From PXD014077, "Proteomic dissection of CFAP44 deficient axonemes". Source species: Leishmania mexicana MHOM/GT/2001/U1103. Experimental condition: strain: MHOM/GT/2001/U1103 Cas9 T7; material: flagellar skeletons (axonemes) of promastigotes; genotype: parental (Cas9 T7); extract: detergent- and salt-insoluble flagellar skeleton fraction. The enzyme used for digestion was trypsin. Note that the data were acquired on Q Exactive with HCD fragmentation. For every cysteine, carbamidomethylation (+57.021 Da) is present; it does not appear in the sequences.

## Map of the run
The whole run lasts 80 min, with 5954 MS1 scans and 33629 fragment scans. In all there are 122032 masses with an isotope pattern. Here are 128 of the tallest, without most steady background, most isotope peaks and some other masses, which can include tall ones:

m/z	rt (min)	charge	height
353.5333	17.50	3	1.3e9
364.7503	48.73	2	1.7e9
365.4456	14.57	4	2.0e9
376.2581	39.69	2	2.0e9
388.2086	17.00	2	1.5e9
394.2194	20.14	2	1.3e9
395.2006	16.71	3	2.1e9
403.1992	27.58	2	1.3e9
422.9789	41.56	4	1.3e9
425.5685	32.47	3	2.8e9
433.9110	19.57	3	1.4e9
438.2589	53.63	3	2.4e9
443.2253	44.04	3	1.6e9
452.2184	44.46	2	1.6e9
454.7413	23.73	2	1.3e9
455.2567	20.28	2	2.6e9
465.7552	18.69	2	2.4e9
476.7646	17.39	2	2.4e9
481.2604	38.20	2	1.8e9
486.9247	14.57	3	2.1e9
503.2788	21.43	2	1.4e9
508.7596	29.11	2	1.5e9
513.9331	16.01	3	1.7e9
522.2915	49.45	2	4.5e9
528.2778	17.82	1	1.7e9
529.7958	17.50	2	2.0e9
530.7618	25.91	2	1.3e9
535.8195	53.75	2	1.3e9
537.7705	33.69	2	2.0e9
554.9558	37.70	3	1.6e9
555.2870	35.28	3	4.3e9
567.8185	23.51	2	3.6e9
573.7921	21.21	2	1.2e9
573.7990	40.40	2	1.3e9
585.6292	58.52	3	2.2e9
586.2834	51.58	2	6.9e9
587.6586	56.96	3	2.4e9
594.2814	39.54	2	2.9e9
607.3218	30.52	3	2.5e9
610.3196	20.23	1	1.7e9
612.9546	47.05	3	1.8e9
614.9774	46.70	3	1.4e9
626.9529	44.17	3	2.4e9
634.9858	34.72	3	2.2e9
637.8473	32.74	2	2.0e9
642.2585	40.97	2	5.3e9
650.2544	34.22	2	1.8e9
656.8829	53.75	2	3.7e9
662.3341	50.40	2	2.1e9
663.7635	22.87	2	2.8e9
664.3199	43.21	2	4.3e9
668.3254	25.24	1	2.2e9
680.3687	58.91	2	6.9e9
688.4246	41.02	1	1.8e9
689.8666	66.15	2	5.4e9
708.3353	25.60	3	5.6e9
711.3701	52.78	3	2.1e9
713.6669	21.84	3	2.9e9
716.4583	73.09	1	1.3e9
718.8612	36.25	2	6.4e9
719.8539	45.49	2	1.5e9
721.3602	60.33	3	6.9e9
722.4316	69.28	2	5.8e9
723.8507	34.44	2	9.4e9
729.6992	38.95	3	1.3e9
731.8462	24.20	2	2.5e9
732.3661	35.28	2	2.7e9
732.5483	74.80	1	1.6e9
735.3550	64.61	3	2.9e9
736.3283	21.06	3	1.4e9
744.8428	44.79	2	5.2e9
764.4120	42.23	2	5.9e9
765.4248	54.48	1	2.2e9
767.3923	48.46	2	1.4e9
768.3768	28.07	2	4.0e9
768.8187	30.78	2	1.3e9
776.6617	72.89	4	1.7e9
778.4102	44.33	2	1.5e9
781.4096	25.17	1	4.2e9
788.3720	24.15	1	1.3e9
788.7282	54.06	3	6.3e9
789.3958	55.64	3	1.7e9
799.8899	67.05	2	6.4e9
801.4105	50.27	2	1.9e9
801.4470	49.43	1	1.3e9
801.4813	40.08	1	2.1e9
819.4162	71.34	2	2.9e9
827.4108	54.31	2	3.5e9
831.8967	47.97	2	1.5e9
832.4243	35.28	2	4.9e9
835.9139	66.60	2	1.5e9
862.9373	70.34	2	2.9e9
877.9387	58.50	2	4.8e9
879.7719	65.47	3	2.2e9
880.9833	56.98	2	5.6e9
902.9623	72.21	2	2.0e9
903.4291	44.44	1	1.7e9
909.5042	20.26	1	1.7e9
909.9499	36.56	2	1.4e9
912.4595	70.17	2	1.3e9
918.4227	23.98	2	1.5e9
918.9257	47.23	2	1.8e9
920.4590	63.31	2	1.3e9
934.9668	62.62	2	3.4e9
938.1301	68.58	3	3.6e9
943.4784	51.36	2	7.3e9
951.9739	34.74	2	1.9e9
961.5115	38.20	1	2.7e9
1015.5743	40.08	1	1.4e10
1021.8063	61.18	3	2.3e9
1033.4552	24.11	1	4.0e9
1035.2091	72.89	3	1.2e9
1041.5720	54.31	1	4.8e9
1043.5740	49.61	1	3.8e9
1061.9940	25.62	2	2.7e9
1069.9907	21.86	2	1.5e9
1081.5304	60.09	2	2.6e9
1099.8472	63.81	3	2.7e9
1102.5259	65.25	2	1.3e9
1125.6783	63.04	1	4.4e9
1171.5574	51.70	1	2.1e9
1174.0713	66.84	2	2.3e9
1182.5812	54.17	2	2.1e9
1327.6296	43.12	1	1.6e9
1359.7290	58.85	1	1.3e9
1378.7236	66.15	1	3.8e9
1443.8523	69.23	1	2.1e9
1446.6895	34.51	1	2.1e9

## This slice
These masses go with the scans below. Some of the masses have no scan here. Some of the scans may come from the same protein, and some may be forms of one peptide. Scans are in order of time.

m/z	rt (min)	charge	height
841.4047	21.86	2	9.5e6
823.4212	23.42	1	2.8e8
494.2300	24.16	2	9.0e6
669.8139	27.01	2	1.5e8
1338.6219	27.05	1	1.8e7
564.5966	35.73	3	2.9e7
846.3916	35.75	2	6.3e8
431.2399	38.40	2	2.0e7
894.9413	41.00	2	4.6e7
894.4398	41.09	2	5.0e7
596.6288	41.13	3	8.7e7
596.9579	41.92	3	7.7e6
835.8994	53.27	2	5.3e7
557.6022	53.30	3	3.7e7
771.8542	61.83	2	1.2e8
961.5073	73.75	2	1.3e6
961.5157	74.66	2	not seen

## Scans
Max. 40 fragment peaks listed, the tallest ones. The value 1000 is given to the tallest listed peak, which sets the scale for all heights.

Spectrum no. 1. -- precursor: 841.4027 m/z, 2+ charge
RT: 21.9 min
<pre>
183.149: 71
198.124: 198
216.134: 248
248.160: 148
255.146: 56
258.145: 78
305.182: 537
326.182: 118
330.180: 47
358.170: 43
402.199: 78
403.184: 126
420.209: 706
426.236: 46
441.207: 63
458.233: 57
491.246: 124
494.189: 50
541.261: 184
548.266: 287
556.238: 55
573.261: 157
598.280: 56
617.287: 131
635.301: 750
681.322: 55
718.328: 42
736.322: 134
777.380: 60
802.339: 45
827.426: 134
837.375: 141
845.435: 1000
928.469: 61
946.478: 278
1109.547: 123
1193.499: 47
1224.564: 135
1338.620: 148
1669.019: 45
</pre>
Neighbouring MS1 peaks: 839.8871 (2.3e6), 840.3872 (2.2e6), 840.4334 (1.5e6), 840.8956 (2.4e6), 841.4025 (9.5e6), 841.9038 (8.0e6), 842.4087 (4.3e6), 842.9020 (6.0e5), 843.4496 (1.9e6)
Explained peaks:
845.44 y9
635.30 y7
420.21 y4
305.18 y3
548.27 y6
946.48 y10
216.13 internal SK
198.12 internal SK-18
541.26 internal PISGAN(deam)
573.26 b6
248.16 y2
1338.62 y13
837.38 b8
1224.56 y12
827.43 y9-18
736.32 b7
617.29 y7-18
403.18 y4-17
491.25 y5
1109.55 y11
326.18 b4-18
258.15 internal ISG
402.20 y4-18
441.21 b5-17
928.47 y10-18
777.38 y15^2
458.23 b5
556.24 b6-17
494.19 internal NDYT
330.18 internal SKN
426.24 internal PISGA
358.17 internal KND
Candidate: AGSKNDYTPISGAN(deam)GTK
How sure: 99%
Source protein: Uncharacterized protein (LMXM_31_3010, E9B384)

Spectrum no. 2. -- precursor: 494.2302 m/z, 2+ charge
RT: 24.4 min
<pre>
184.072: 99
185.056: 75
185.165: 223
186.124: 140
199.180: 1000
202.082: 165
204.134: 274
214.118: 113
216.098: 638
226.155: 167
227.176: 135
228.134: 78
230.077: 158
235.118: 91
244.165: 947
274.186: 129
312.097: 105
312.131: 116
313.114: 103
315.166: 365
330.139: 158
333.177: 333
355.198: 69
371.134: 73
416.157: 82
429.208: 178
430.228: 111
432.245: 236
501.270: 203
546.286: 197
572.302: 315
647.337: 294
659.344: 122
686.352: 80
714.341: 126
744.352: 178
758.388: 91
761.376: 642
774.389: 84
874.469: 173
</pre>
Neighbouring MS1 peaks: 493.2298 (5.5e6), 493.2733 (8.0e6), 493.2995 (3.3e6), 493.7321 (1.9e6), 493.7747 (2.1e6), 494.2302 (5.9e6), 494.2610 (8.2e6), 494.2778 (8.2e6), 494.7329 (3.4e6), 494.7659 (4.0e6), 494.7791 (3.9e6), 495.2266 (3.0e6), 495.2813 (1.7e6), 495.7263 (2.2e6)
Explained peaks:
244.17 y2
572.30 y6
501.27 y5
226.16 y2-18
202.08 a2
230.08 b2
430.23 y4
758.39 y7
416.16 b3
355.20 y3-18
Candidate: NDWAAGEPK
How sure: 99%
Source protein: Uncharacterized protein (LMXM_31_3010, E9B384)
Further peaks fit a co-eluting peptide: LLNTNVEGK [z=2] - y2 204.13, b2 227.18, y3 333.18, y4 432.25, y5 546.29, y6 647.34, y7 761.38, y8 874.47

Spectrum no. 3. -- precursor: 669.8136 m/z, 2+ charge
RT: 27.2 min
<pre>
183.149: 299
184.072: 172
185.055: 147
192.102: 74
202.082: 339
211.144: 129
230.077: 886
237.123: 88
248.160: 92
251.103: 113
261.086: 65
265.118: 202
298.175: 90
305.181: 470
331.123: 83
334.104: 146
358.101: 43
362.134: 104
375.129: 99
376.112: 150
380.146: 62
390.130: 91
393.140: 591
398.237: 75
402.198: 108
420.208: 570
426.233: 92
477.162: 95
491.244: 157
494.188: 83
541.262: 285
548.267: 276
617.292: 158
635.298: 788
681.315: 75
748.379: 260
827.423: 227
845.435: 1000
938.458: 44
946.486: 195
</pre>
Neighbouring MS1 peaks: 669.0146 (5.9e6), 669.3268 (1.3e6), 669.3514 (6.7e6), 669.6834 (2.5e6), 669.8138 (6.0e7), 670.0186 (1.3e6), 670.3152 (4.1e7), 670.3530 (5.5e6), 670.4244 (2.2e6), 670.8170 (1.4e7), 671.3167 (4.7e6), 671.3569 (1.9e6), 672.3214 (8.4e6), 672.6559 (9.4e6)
Relative to scan 1, this peptide measures about 343.18 Da lighter. The peaks in common include that scan's y2, y3, y4, y5, y6, y7, y9 and y10. Moved by the same mass: scan 1's b6 to 230.08 (b2 here), b7 to 393.14 (b3 here), b8 to 494.19 (b4 here).
Explained peaks:
845.44 y9
230.08 b2
635.30 y7
393.14 b3
420.21 y4
305.18 y3
202.08 a2
183.15 internal PI-28
541.26 internal PISGAN(deam)
548.27 y6
748.38 y8
827.42 y9-18
265.12 internal YT
946.49 y10
617.29 y7-18
491.24 y5
376.11 b3-17
211.14 internal PI
402.20 y4-18
362.13 internal DYT-18
375.13 b3-18
477.16 b4-17
248.16 y2
426.23 internal PISGA
298.18 internal PIS
237.12 internal YT-28
494.19 b4
331.12 internal SGAN(deam)
380.15 internal DYT
Candidate: NDYTPISGAN(deam)GTK
How sure: 98%
Source protein: Uncharacterized protein (LMXM_31_3010, E9B384)

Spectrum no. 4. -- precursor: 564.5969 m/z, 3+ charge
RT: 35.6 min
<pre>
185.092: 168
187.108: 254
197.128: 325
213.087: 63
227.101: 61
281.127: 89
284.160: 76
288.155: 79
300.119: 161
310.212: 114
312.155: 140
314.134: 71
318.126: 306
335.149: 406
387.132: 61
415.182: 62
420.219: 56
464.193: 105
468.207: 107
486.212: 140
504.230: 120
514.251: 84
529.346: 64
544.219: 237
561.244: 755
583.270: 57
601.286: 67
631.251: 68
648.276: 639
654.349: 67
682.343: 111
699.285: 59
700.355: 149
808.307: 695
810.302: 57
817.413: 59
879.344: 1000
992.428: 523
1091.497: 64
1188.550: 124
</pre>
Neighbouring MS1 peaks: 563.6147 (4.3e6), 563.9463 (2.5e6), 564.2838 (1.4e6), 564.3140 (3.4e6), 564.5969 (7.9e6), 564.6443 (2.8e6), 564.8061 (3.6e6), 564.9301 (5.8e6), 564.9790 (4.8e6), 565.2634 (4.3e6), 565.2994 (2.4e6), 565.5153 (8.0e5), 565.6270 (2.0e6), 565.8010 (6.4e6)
Explained peaks:
879.34 y7
561.24 y4
808.31 y6
648.28 y5
992.43 y8
335.15 y2
197.13 internal PV
318.13 y2-17
187.11 b2
544.22 y4-17
185.09 internal SP
700.36 b7
312.16 internal DPV
1188.55 y10
504.23 b5
310.21 internal PVI
682.34 b7-18
464.19 y3
281.13 y4^2
288.16 b3
314.13 internal TDP
631.25 y5-17
601.29 b6
1091.50 y9
213.09 internal DP
415.18 internal TTDP
227.10 internal PE
387.13 internal PEC
583.27 b6-18
Candidate: SVTTDPVIACSPECR
How sure: 99%
Source protein: Uncharacterized protein (LMXM_31_3010, E9B384)

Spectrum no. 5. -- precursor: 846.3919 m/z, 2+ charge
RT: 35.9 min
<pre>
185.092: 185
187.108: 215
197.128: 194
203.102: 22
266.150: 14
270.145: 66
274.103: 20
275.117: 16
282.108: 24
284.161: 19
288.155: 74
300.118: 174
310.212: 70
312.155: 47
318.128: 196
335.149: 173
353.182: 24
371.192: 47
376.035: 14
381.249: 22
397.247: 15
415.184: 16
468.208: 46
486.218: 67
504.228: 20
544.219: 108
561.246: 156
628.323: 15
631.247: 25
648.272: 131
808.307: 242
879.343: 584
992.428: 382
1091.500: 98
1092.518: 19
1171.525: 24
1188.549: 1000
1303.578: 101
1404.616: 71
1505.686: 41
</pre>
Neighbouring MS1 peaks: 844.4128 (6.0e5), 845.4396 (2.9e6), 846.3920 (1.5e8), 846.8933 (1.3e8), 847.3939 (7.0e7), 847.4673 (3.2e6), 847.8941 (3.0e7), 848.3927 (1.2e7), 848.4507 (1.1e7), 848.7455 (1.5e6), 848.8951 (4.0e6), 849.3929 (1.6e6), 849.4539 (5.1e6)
The same neutral mass as scan 4, in a different charge state and at about the same time. The peaks in common include that scan's y2, y4, y5, y6, y7, y8, y9 and y10.
Explained peaks:
1188.55 y10
879.34 y7
992.43 y8
808.31 y6
187.11 b2
318.13 internal TTD
197.13 internal PV
185.09 internal SP
300.12 internal TTD-18
335.15 y2
561.25 y4
648.27 y5
544.22 y4-17
1303.58 y11
1091.50 y9
288.16 b3
1404.62 y12
310.21 internal PVI
486.22 b5-18
270.15 b3-18
371.19 b4-18
312.16 internal DPV
1505.69 y13
631.25 y5-17
1171.53 y10-17
203.10 internal TT
381.25 internal PVIA
504.23 b5
415.18 internal TTDP
Candidate: SVTTDPVIACSPECR
How sure: 99%
Source protein: Uncharacterized protein (LMXM_31_3010, E9B384)

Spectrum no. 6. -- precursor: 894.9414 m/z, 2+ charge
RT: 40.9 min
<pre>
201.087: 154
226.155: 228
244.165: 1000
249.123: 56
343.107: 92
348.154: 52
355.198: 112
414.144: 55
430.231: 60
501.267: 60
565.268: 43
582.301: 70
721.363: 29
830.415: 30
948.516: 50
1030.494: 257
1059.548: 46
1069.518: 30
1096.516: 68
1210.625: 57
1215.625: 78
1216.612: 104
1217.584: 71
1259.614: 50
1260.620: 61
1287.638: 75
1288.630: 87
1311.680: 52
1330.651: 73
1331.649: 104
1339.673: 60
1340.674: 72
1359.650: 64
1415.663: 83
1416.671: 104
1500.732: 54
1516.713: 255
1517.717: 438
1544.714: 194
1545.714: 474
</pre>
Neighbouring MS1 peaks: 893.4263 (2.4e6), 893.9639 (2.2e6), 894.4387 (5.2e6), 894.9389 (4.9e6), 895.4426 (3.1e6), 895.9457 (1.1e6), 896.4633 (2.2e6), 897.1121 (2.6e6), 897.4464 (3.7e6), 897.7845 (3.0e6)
Explained peaks:
244.17 y2
1545.71 b14 13C
1517.72 a14 13C
1030.49 b9
1516.71 a14
226.16 y2-18
1544.71 b14
201.09 b2
355.20 y3-18
1416.67 b13 13C
1415.66 b13
1340.67 y12 13C
582.30 internal PVRND
1339.67 y12
501.27 y5
430.23 y4
348.15 b3
Candidate: AEFTPVRNDWAAGEPK with an M+1 precursor
How sure: 99%
Source protein: Uncharacterized protein (LMXM_31_3010, E9B384)

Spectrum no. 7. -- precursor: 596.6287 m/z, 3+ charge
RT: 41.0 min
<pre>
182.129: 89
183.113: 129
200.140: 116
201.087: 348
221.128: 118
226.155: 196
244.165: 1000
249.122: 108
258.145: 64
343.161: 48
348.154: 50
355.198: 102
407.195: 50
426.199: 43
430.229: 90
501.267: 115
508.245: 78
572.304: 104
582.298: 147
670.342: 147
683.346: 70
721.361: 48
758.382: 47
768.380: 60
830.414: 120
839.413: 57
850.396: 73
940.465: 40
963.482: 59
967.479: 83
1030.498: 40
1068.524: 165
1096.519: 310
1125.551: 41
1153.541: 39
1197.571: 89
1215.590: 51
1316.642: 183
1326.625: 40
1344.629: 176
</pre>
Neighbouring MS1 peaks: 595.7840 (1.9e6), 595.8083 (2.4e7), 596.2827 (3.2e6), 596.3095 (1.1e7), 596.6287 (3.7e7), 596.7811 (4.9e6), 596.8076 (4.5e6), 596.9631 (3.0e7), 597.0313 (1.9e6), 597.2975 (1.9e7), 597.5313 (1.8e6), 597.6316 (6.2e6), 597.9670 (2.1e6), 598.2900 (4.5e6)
Relative to scan 2, the neutral mass is about 800.42 Da heavier. The peaks in common include scan 2's y2, y4, y5, y6 and y7. Shifted by that mass: scan 2's b2 to 1030.50 (b9 here).
Explained peaks:
244.17 y2
201.09 b2
226.16 y2-18
582.30 internal PVRND
670.34 y12^2
221.13 internal FT-28
501.27 y5
249.12 internal FT
572.30 y6
355.20 y3-18
430.23 y4
768.38 internal PVRNDW
348.15 b3
758.38 y7
1125.55 y10-18
1030.50 b9
Candidate: AEFTPVRNDWAAGEPK
How sure: 99%
Source protein: Uncharacterized protein (LMXM_31_3010, E9B384)
Further peaks fit a co-eluting peptide: QVLDNLTMEK [z=2] - y3 407.20, y4 508.25, y7 850.40, y8 963.48

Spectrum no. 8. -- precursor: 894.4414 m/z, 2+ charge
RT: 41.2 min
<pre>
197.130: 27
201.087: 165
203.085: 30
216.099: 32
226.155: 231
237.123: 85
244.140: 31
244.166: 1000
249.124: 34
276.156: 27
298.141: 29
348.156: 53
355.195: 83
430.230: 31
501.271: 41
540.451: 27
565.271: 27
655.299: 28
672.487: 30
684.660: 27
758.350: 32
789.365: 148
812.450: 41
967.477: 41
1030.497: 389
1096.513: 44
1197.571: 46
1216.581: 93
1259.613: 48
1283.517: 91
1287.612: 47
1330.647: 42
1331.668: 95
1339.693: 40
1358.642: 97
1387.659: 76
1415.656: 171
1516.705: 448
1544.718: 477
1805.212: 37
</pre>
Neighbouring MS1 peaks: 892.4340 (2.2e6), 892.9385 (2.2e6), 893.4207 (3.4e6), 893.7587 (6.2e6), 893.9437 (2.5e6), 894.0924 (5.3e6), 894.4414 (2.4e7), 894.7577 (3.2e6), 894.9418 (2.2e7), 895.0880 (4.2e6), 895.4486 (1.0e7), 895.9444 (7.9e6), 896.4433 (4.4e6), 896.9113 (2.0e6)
Same neutral mass as scan 7, in a different charge state and at about the same time. The peaks in common include that scan's b2, b3, b9, y2, y4 and y5.
Explained peaks:
244.17 y2
1544.72 b14
1030.50 b9
226.16 y2-18
1415.66 b13
201.09 b2
1358.64 b12
1216.58 b10
355.20 y3-18
348.16 b3
1259.61 a11
1287.61 b11
1330.65 a12
501.27 y5
1339.69 y12
249.12 internal FT
430.23 y4
197.13 internal PV
Candidate: AEFTPVRNDWAAGEPK
How sure: 99%
Source protein: Uncharacterized protein (LMXM_31_3010, E9B384)

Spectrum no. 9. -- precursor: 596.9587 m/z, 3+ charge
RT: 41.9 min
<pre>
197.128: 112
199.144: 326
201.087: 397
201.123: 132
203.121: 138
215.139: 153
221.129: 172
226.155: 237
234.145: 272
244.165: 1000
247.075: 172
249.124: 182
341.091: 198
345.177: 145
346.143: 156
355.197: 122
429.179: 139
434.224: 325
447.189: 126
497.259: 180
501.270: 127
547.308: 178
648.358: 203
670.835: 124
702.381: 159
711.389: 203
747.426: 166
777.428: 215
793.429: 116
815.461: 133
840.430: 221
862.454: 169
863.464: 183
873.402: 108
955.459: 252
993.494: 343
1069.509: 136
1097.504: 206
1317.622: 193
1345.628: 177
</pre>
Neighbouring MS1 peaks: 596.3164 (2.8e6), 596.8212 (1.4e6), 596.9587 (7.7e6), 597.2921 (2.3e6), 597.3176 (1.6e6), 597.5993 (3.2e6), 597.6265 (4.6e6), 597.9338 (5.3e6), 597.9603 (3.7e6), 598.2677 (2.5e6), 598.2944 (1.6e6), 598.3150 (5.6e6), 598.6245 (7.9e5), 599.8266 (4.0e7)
Against scan 8, this peptide measures about 0.99 Da heavier. Shared peaks include that scan's b2, y2 and y5.
Explained peaks:
244.17 y2
201.09 b2
226.16 y2-18
501.27 y5
670.84 y12^2
355.20 y3-18
873.40 y8
Candidate: AEFTPVRN(deam)DWAAGEPK
How sure: 75%
Runners-up: AEFTPVR(cit)NDWAAGEPK - 5%
Source protein: Uncharacterized protein (LMXM_31_3010, E9B384), if the peptide is right

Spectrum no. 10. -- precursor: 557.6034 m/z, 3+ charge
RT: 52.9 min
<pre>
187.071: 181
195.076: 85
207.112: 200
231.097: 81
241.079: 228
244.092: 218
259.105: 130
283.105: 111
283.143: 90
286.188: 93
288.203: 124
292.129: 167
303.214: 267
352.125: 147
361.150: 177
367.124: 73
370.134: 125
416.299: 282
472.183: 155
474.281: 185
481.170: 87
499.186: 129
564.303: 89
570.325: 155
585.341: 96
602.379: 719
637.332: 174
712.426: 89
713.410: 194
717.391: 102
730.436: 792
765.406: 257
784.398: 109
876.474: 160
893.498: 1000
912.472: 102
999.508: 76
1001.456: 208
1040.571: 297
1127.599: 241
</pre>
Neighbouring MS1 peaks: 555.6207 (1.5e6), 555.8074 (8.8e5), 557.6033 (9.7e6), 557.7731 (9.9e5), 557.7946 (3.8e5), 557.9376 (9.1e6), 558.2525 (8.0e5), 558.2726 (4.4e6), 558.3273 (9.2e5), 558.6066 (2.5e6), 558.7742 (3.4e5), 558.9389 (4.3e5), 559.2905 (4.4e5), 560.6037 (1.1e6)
Explained peaks:
893.50 y6
730.44 y5
602.38 y4
1040.57 y7
416.30 y3
303.21 y2
1127.60 y8
244.09 b3
713.41 y5-17
187.07 internal GE
292.13 internal YQ
876.47 y6-17
259.11 internal GNS
286.19 y2-17
564.30 y8^2
Candidate: GGEEGNSFYQWLRK
How sure: 99%
Source protein: Uncharacterized protein (LMXM_31_3010, E9B384)

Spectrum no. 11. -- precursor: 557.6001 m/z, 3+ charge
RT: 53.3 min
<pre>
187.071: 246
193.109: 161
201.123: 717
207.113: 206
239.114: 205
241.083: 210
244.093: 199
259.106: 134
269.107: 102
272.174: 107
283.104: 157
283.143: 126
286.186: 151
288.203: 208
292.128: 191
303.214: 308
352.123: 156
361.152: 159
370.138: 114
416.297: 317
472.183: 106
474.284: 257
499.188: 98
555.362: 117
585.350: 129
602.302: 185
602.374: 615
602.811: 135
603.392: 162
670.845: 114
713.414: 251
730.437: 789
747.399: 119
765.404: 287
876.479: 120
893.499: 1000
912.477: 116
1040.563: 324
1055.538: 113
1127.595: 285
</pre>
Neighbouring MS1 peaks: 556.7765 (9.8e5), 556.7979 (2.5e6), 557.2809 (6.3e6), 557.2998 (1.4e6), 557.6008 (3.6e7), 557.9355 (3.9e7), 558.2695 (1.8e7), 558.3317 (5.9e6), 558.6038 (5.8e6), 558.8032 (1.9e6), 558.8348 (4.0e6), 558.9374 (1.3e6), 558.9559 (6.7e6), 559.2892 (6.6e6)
Same precursor as scan 10 and at about the same time. The peaks in common include that scan's b3, y2, y3, y4, y5, y6, y7 and y8.
Explained peaks:
893.50 y6
730.44 y5
602.37 y4
1040.56 y7
416.30 y3
303.21 y2
1127.60 y8
713.41 y5-17
187.07 internal GE
244.09 b3
292.13 internal YQ
286.19 y2-17
585.35 y4-17
876.48 y6-17
Candidate: GGEEGNSFYQWLRK
How sure: 99%
Source protein: Uncharacterized protein (LMXM_31_3010, E9B384)

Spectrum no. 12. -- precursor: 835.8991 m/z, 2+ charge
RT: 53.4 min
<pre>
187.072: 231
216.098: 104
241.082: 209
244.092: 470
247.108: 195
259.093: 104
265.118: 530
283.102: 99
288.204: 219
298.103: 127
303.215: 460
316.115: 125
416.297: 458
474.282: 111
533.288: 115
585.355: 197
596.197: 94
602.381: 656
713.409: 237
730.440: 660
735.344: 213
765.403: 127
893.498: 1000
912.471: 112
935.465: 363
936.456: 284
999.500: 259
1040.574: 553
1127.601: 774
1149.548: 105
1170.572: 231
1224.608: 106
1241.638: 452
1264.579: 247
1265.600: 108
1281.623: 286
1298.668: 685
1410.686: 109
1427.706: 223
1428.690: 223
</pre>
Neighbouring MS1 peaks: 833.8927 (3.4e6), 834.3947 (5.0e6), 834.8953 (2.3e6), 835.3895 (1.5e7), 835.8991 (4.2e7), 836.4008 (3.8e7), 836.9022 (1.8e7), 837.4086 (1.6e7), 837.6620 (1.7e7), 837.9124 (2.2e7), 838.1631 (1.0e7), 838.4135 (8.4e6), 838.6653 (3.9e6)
The same neutral mass as scan 10, in a different charge state and at about the same time. Recurring here: that scan's b3, y2, y3, y4, y5, y6, y7 and y8.
Explained peaks:
893.50 y6
1127.60 y8
1298.67 y10
730.44 y5
602.38 y4
1040.57 y7
244.09 b3
303.22 y2
416.30 y3
1241.64 y9
1281.62 y10-17
713.41 y5-17
187.07 internal GE
1427.71 y11
241.08 internal EE-18
585.36 y4-17
298.10 internal GEE-18
316.12 internal GEE
1410.69 y11-17
1224.61 y9-17
259.09 internal EE
216.10 a3
Candidate: GGEEGNSFYQWLRK
How sure: 99%
Source protein: Uncharacterized protein (LMXM_31_3010, E9B384)

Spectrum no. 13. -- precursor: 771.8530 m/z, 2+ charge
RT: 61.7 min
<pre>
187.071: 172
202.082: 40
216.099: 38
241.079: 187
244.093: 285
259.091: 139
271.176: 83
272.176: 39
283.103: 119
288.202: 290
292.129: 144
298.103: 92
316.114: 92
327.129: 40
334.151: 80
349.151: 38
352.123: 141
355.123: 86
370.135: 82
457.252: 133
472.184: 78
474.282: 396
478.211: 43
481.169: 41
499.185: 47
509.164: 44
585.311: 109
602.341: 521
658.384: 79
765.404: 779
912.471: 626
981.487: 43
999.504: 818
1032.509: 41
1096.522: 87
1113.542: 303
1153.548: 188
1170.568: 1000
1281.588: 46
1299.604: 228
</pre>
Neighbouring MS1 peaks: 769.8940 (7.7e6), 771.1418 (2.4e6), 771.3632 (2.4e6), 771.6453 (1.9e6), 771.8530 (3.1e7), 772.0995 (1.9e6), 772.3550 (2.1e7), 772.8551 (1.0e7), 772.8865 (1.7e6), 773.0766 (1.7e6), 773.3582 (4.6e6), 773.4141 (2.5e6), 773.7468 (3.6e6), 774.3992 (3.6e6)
Relative to scan 11, this peptide measures about 128.09 Da lighter. Shared peaks include scan 11's b3. Moved by the same mass: scan 11's y3 to 288.20 (y2 here), y4 to 474.28 (y3 here), y5 to 602.34 (y4 here), y6 to 765.40 (y5 here), y7 to 912.47 (y6 here).
Explained peaks:
1170.57 y9
999.50 y7
765.40 y5
912.47 y6
602.34 y4
474.28 y3
1113.54 y8
288.20 y2
244.09 b3
1299.60 y10
1153.55 y9-17
241.08 internal EE-18
187.07 internal GE
292.13 internal YQ
259.09 internal EE
457.25 y3-17
585.31 y4-17
298.10 internal GEE-18
316.11 internal GEE
1096.52 y8-17
355.12 b4-18
271.18 y2-17
1281.59 y10-18
478.21 internal YQW
981.49 y7-18
202.08 internal NS
216.10 a3
349.15 internal NSF
Candidate: GGEEGNSFYQWLR
How sure: 99%
Source protein: Uncharacterized protein (LMXM_31_3010, E9B384)

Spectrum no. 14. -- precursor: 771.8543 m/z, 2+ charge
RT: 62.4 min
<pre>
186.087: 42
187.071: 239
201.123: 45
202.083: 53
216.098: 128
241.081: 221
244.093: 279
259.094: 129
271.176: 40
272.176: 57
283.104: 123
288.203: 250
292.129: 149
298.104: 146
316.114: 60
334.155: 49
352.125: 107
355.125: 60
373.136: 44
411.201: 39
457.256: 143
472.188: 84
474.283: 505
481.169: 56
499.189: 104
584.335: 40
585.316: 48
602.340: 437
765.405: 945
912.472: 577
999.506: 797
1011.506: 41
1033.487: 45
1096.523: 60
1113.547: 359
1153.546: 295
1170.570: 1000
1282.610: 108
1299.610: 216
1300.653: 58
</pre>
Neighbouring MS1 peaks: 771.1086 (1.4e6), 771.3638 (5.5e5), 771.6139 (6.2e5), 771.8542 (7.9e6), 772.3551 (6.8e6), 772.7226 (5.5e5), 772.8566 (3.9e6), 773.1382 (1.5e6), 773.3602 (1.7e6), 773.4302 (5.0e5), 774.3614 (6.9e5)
Same precursor as scan 13. Shared peaks include that scan's y3, y4, y5, y6, y7, y8, y9 and y10.
Explained peaks:
1170.57 y9
765.41 y5
999.51 y7
912.47 y6
474.28 y3
602.34 y4
1113.55 y8
1153.55 y9-17
244.09 b3
288.20 y2
187.07 internal GE
241.08 internal EE-18
1299.61 y10
292.13 internal YQ
298.10 internal GEE-18
457.26 y3-17
259.09 internal EE
216.10 a3
355.13 b4-18
316.11 internal GEE
1096.52 y8-17
202.08 internal NS
585.32 y4-17
373.14 b4
271.18 y2-17
584.34 y4-18
Candidate: GGEEGNSFYQWLR
How sure: 99%
Source protein: Uncharacterized protein (LMXM_31_3010, E9B384)

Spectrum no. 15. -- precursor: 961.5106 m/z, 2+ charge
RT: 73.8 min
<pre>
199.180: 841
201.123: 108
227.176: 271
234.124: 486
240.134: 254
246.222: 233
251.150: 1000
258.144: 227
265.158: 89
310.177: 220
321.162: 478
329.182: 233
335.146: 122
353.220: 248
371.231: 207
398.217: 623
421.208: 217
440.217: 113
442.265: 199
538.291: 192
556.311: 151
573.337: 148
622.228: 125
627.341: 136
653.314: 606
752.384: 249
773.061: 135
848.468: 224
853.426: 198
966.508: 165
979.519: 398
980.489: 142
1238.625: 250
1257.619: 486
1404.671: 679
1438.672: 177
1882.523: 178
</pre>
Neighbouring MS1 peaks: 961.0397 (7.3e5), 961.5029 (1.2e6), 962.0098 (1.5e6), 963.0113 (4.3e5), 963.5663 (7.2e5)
Explained peaks:
199.18 a2
653.31 y5
227.18 b2
240.13 internal IGS-18
1238.63 y11
752.38 y6
353.22 b4-18
329.18 internal SQL
258.14 internal IGS
310.18 y2
421.21 y3-18
371.23 b4
442.27 internal QLTV
853.43 y7
538.29 y4
966.51 y8
Candidate: IIGSLAEGSQLTVDVEYK
How sure: 99%
Source protein: Uncharacterized protein (LMXM_31_3010, E9B384)

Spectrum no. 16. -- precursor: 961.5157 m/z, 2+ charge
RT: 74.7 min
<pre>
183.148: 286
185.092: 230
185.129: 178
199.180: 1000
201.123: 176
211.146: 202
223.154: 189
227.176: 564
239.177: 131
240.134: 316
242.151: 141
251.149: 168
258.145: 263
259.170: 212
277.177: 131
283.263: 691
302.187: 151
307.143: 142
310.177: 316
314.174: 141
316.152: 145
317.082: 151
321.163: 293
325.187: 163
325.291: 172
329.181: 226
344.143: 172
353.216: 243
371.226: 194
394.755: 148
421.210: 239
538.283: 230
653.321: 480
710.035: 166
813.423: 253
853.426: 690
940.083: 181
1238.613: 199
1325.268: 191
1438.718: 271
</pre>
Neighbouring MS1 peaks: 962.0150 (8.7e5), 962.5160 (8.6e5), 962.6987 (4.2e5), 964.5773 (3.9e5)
The same precursor as scan 15. The peaks in common include scan 15's b2, b4, y2, y4, y5, y7 and y11.
Explained peaks:
199.18 a2
853.43 y7
227.18 b2
653.32 y5
240.13 internal IGS-18
310.18 y2
1438.72 y13
258.15 internal IGS
353.22 b4-18
421.21 y3-18
538.28 y4
329.18 internal SQL
1238.61 y11
371.23 b4
185.13 internal LA
201.12 internal SL
344.14 internal DVE
316.15 internal TVD
242.15 internal QL
Candidate: IIGSLAEGSQLTVDVEYK
How sure: 90%
Source protein: Uncharacterized protein (LMXM_31_3010, E9B384)

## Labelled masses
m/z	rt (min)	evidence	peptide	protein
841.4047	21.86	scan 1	AGSKNDYTPISGAN(deam)GTK	Uncharacterized protein (E9B384)
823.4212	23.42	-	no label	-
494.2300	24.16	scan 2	NDWAAGEPK	Uncharacterized protein (E9B384)
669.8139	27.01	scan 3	NDYTPISGAN(deam)GTK	Uncharacterized protein (E9B384)
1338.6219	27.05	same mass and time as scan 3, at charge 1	NDYTPISGAN(deam)GTK	Uncharacterized protein (E9B384)
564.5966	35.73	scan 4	SVTTDPVIACSPECR	Uncharacterized protein (E9B384)
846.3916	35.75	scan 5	SVTTDPVIACSPECR	Uncharacterized protein (E9B384)
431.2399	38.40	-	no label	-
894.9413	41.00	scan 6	AEFTPVRNDWAAGEPK with an M+1 precursor	Uncharacterized protein (E9B384)
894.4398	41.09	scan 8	AEFTPVRNDWAAGEPK	Uncharacterized protein (E9B384)
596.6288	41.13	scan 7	AEFTPVRNDWAAGEPK	Uncharacterized protein (E9B384)
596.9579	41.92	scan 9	AEFTPVRN(deam)DWAAGEPK (uncertain)	Uncharacterized protein (E9B384), if the peptide is right
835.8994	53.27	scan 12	GGEEGNSFYQWLRK	Uncharacterized protein (E9B384)
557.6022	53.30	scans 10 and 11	GGEEGNSFYQWLRK	Uncharacterized protein (E9B384)
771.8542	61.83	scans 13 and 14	GGEEGNSFYQWLR	Uncharacterized protein (E9B384)
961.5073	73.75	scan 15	IIGSLAEGSQLTVDVEYK	Uncharacterized protein (E9B384)
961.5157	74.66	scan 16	IIGSLAEGSQLTVDVEYK	Uncharacterized protein (E9B384)

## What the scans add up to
- Scans 1, 2, 3, 4, 5, 6, 7, 8, 10, 11, 12, 13, 14, 15 and 16: 8 peptides of Uncharacterized protein (LMXM_31_3010, E9B384). These scans cover residues 516-546 and 550-598 of its 880 residues. Scan 9 may belong here too.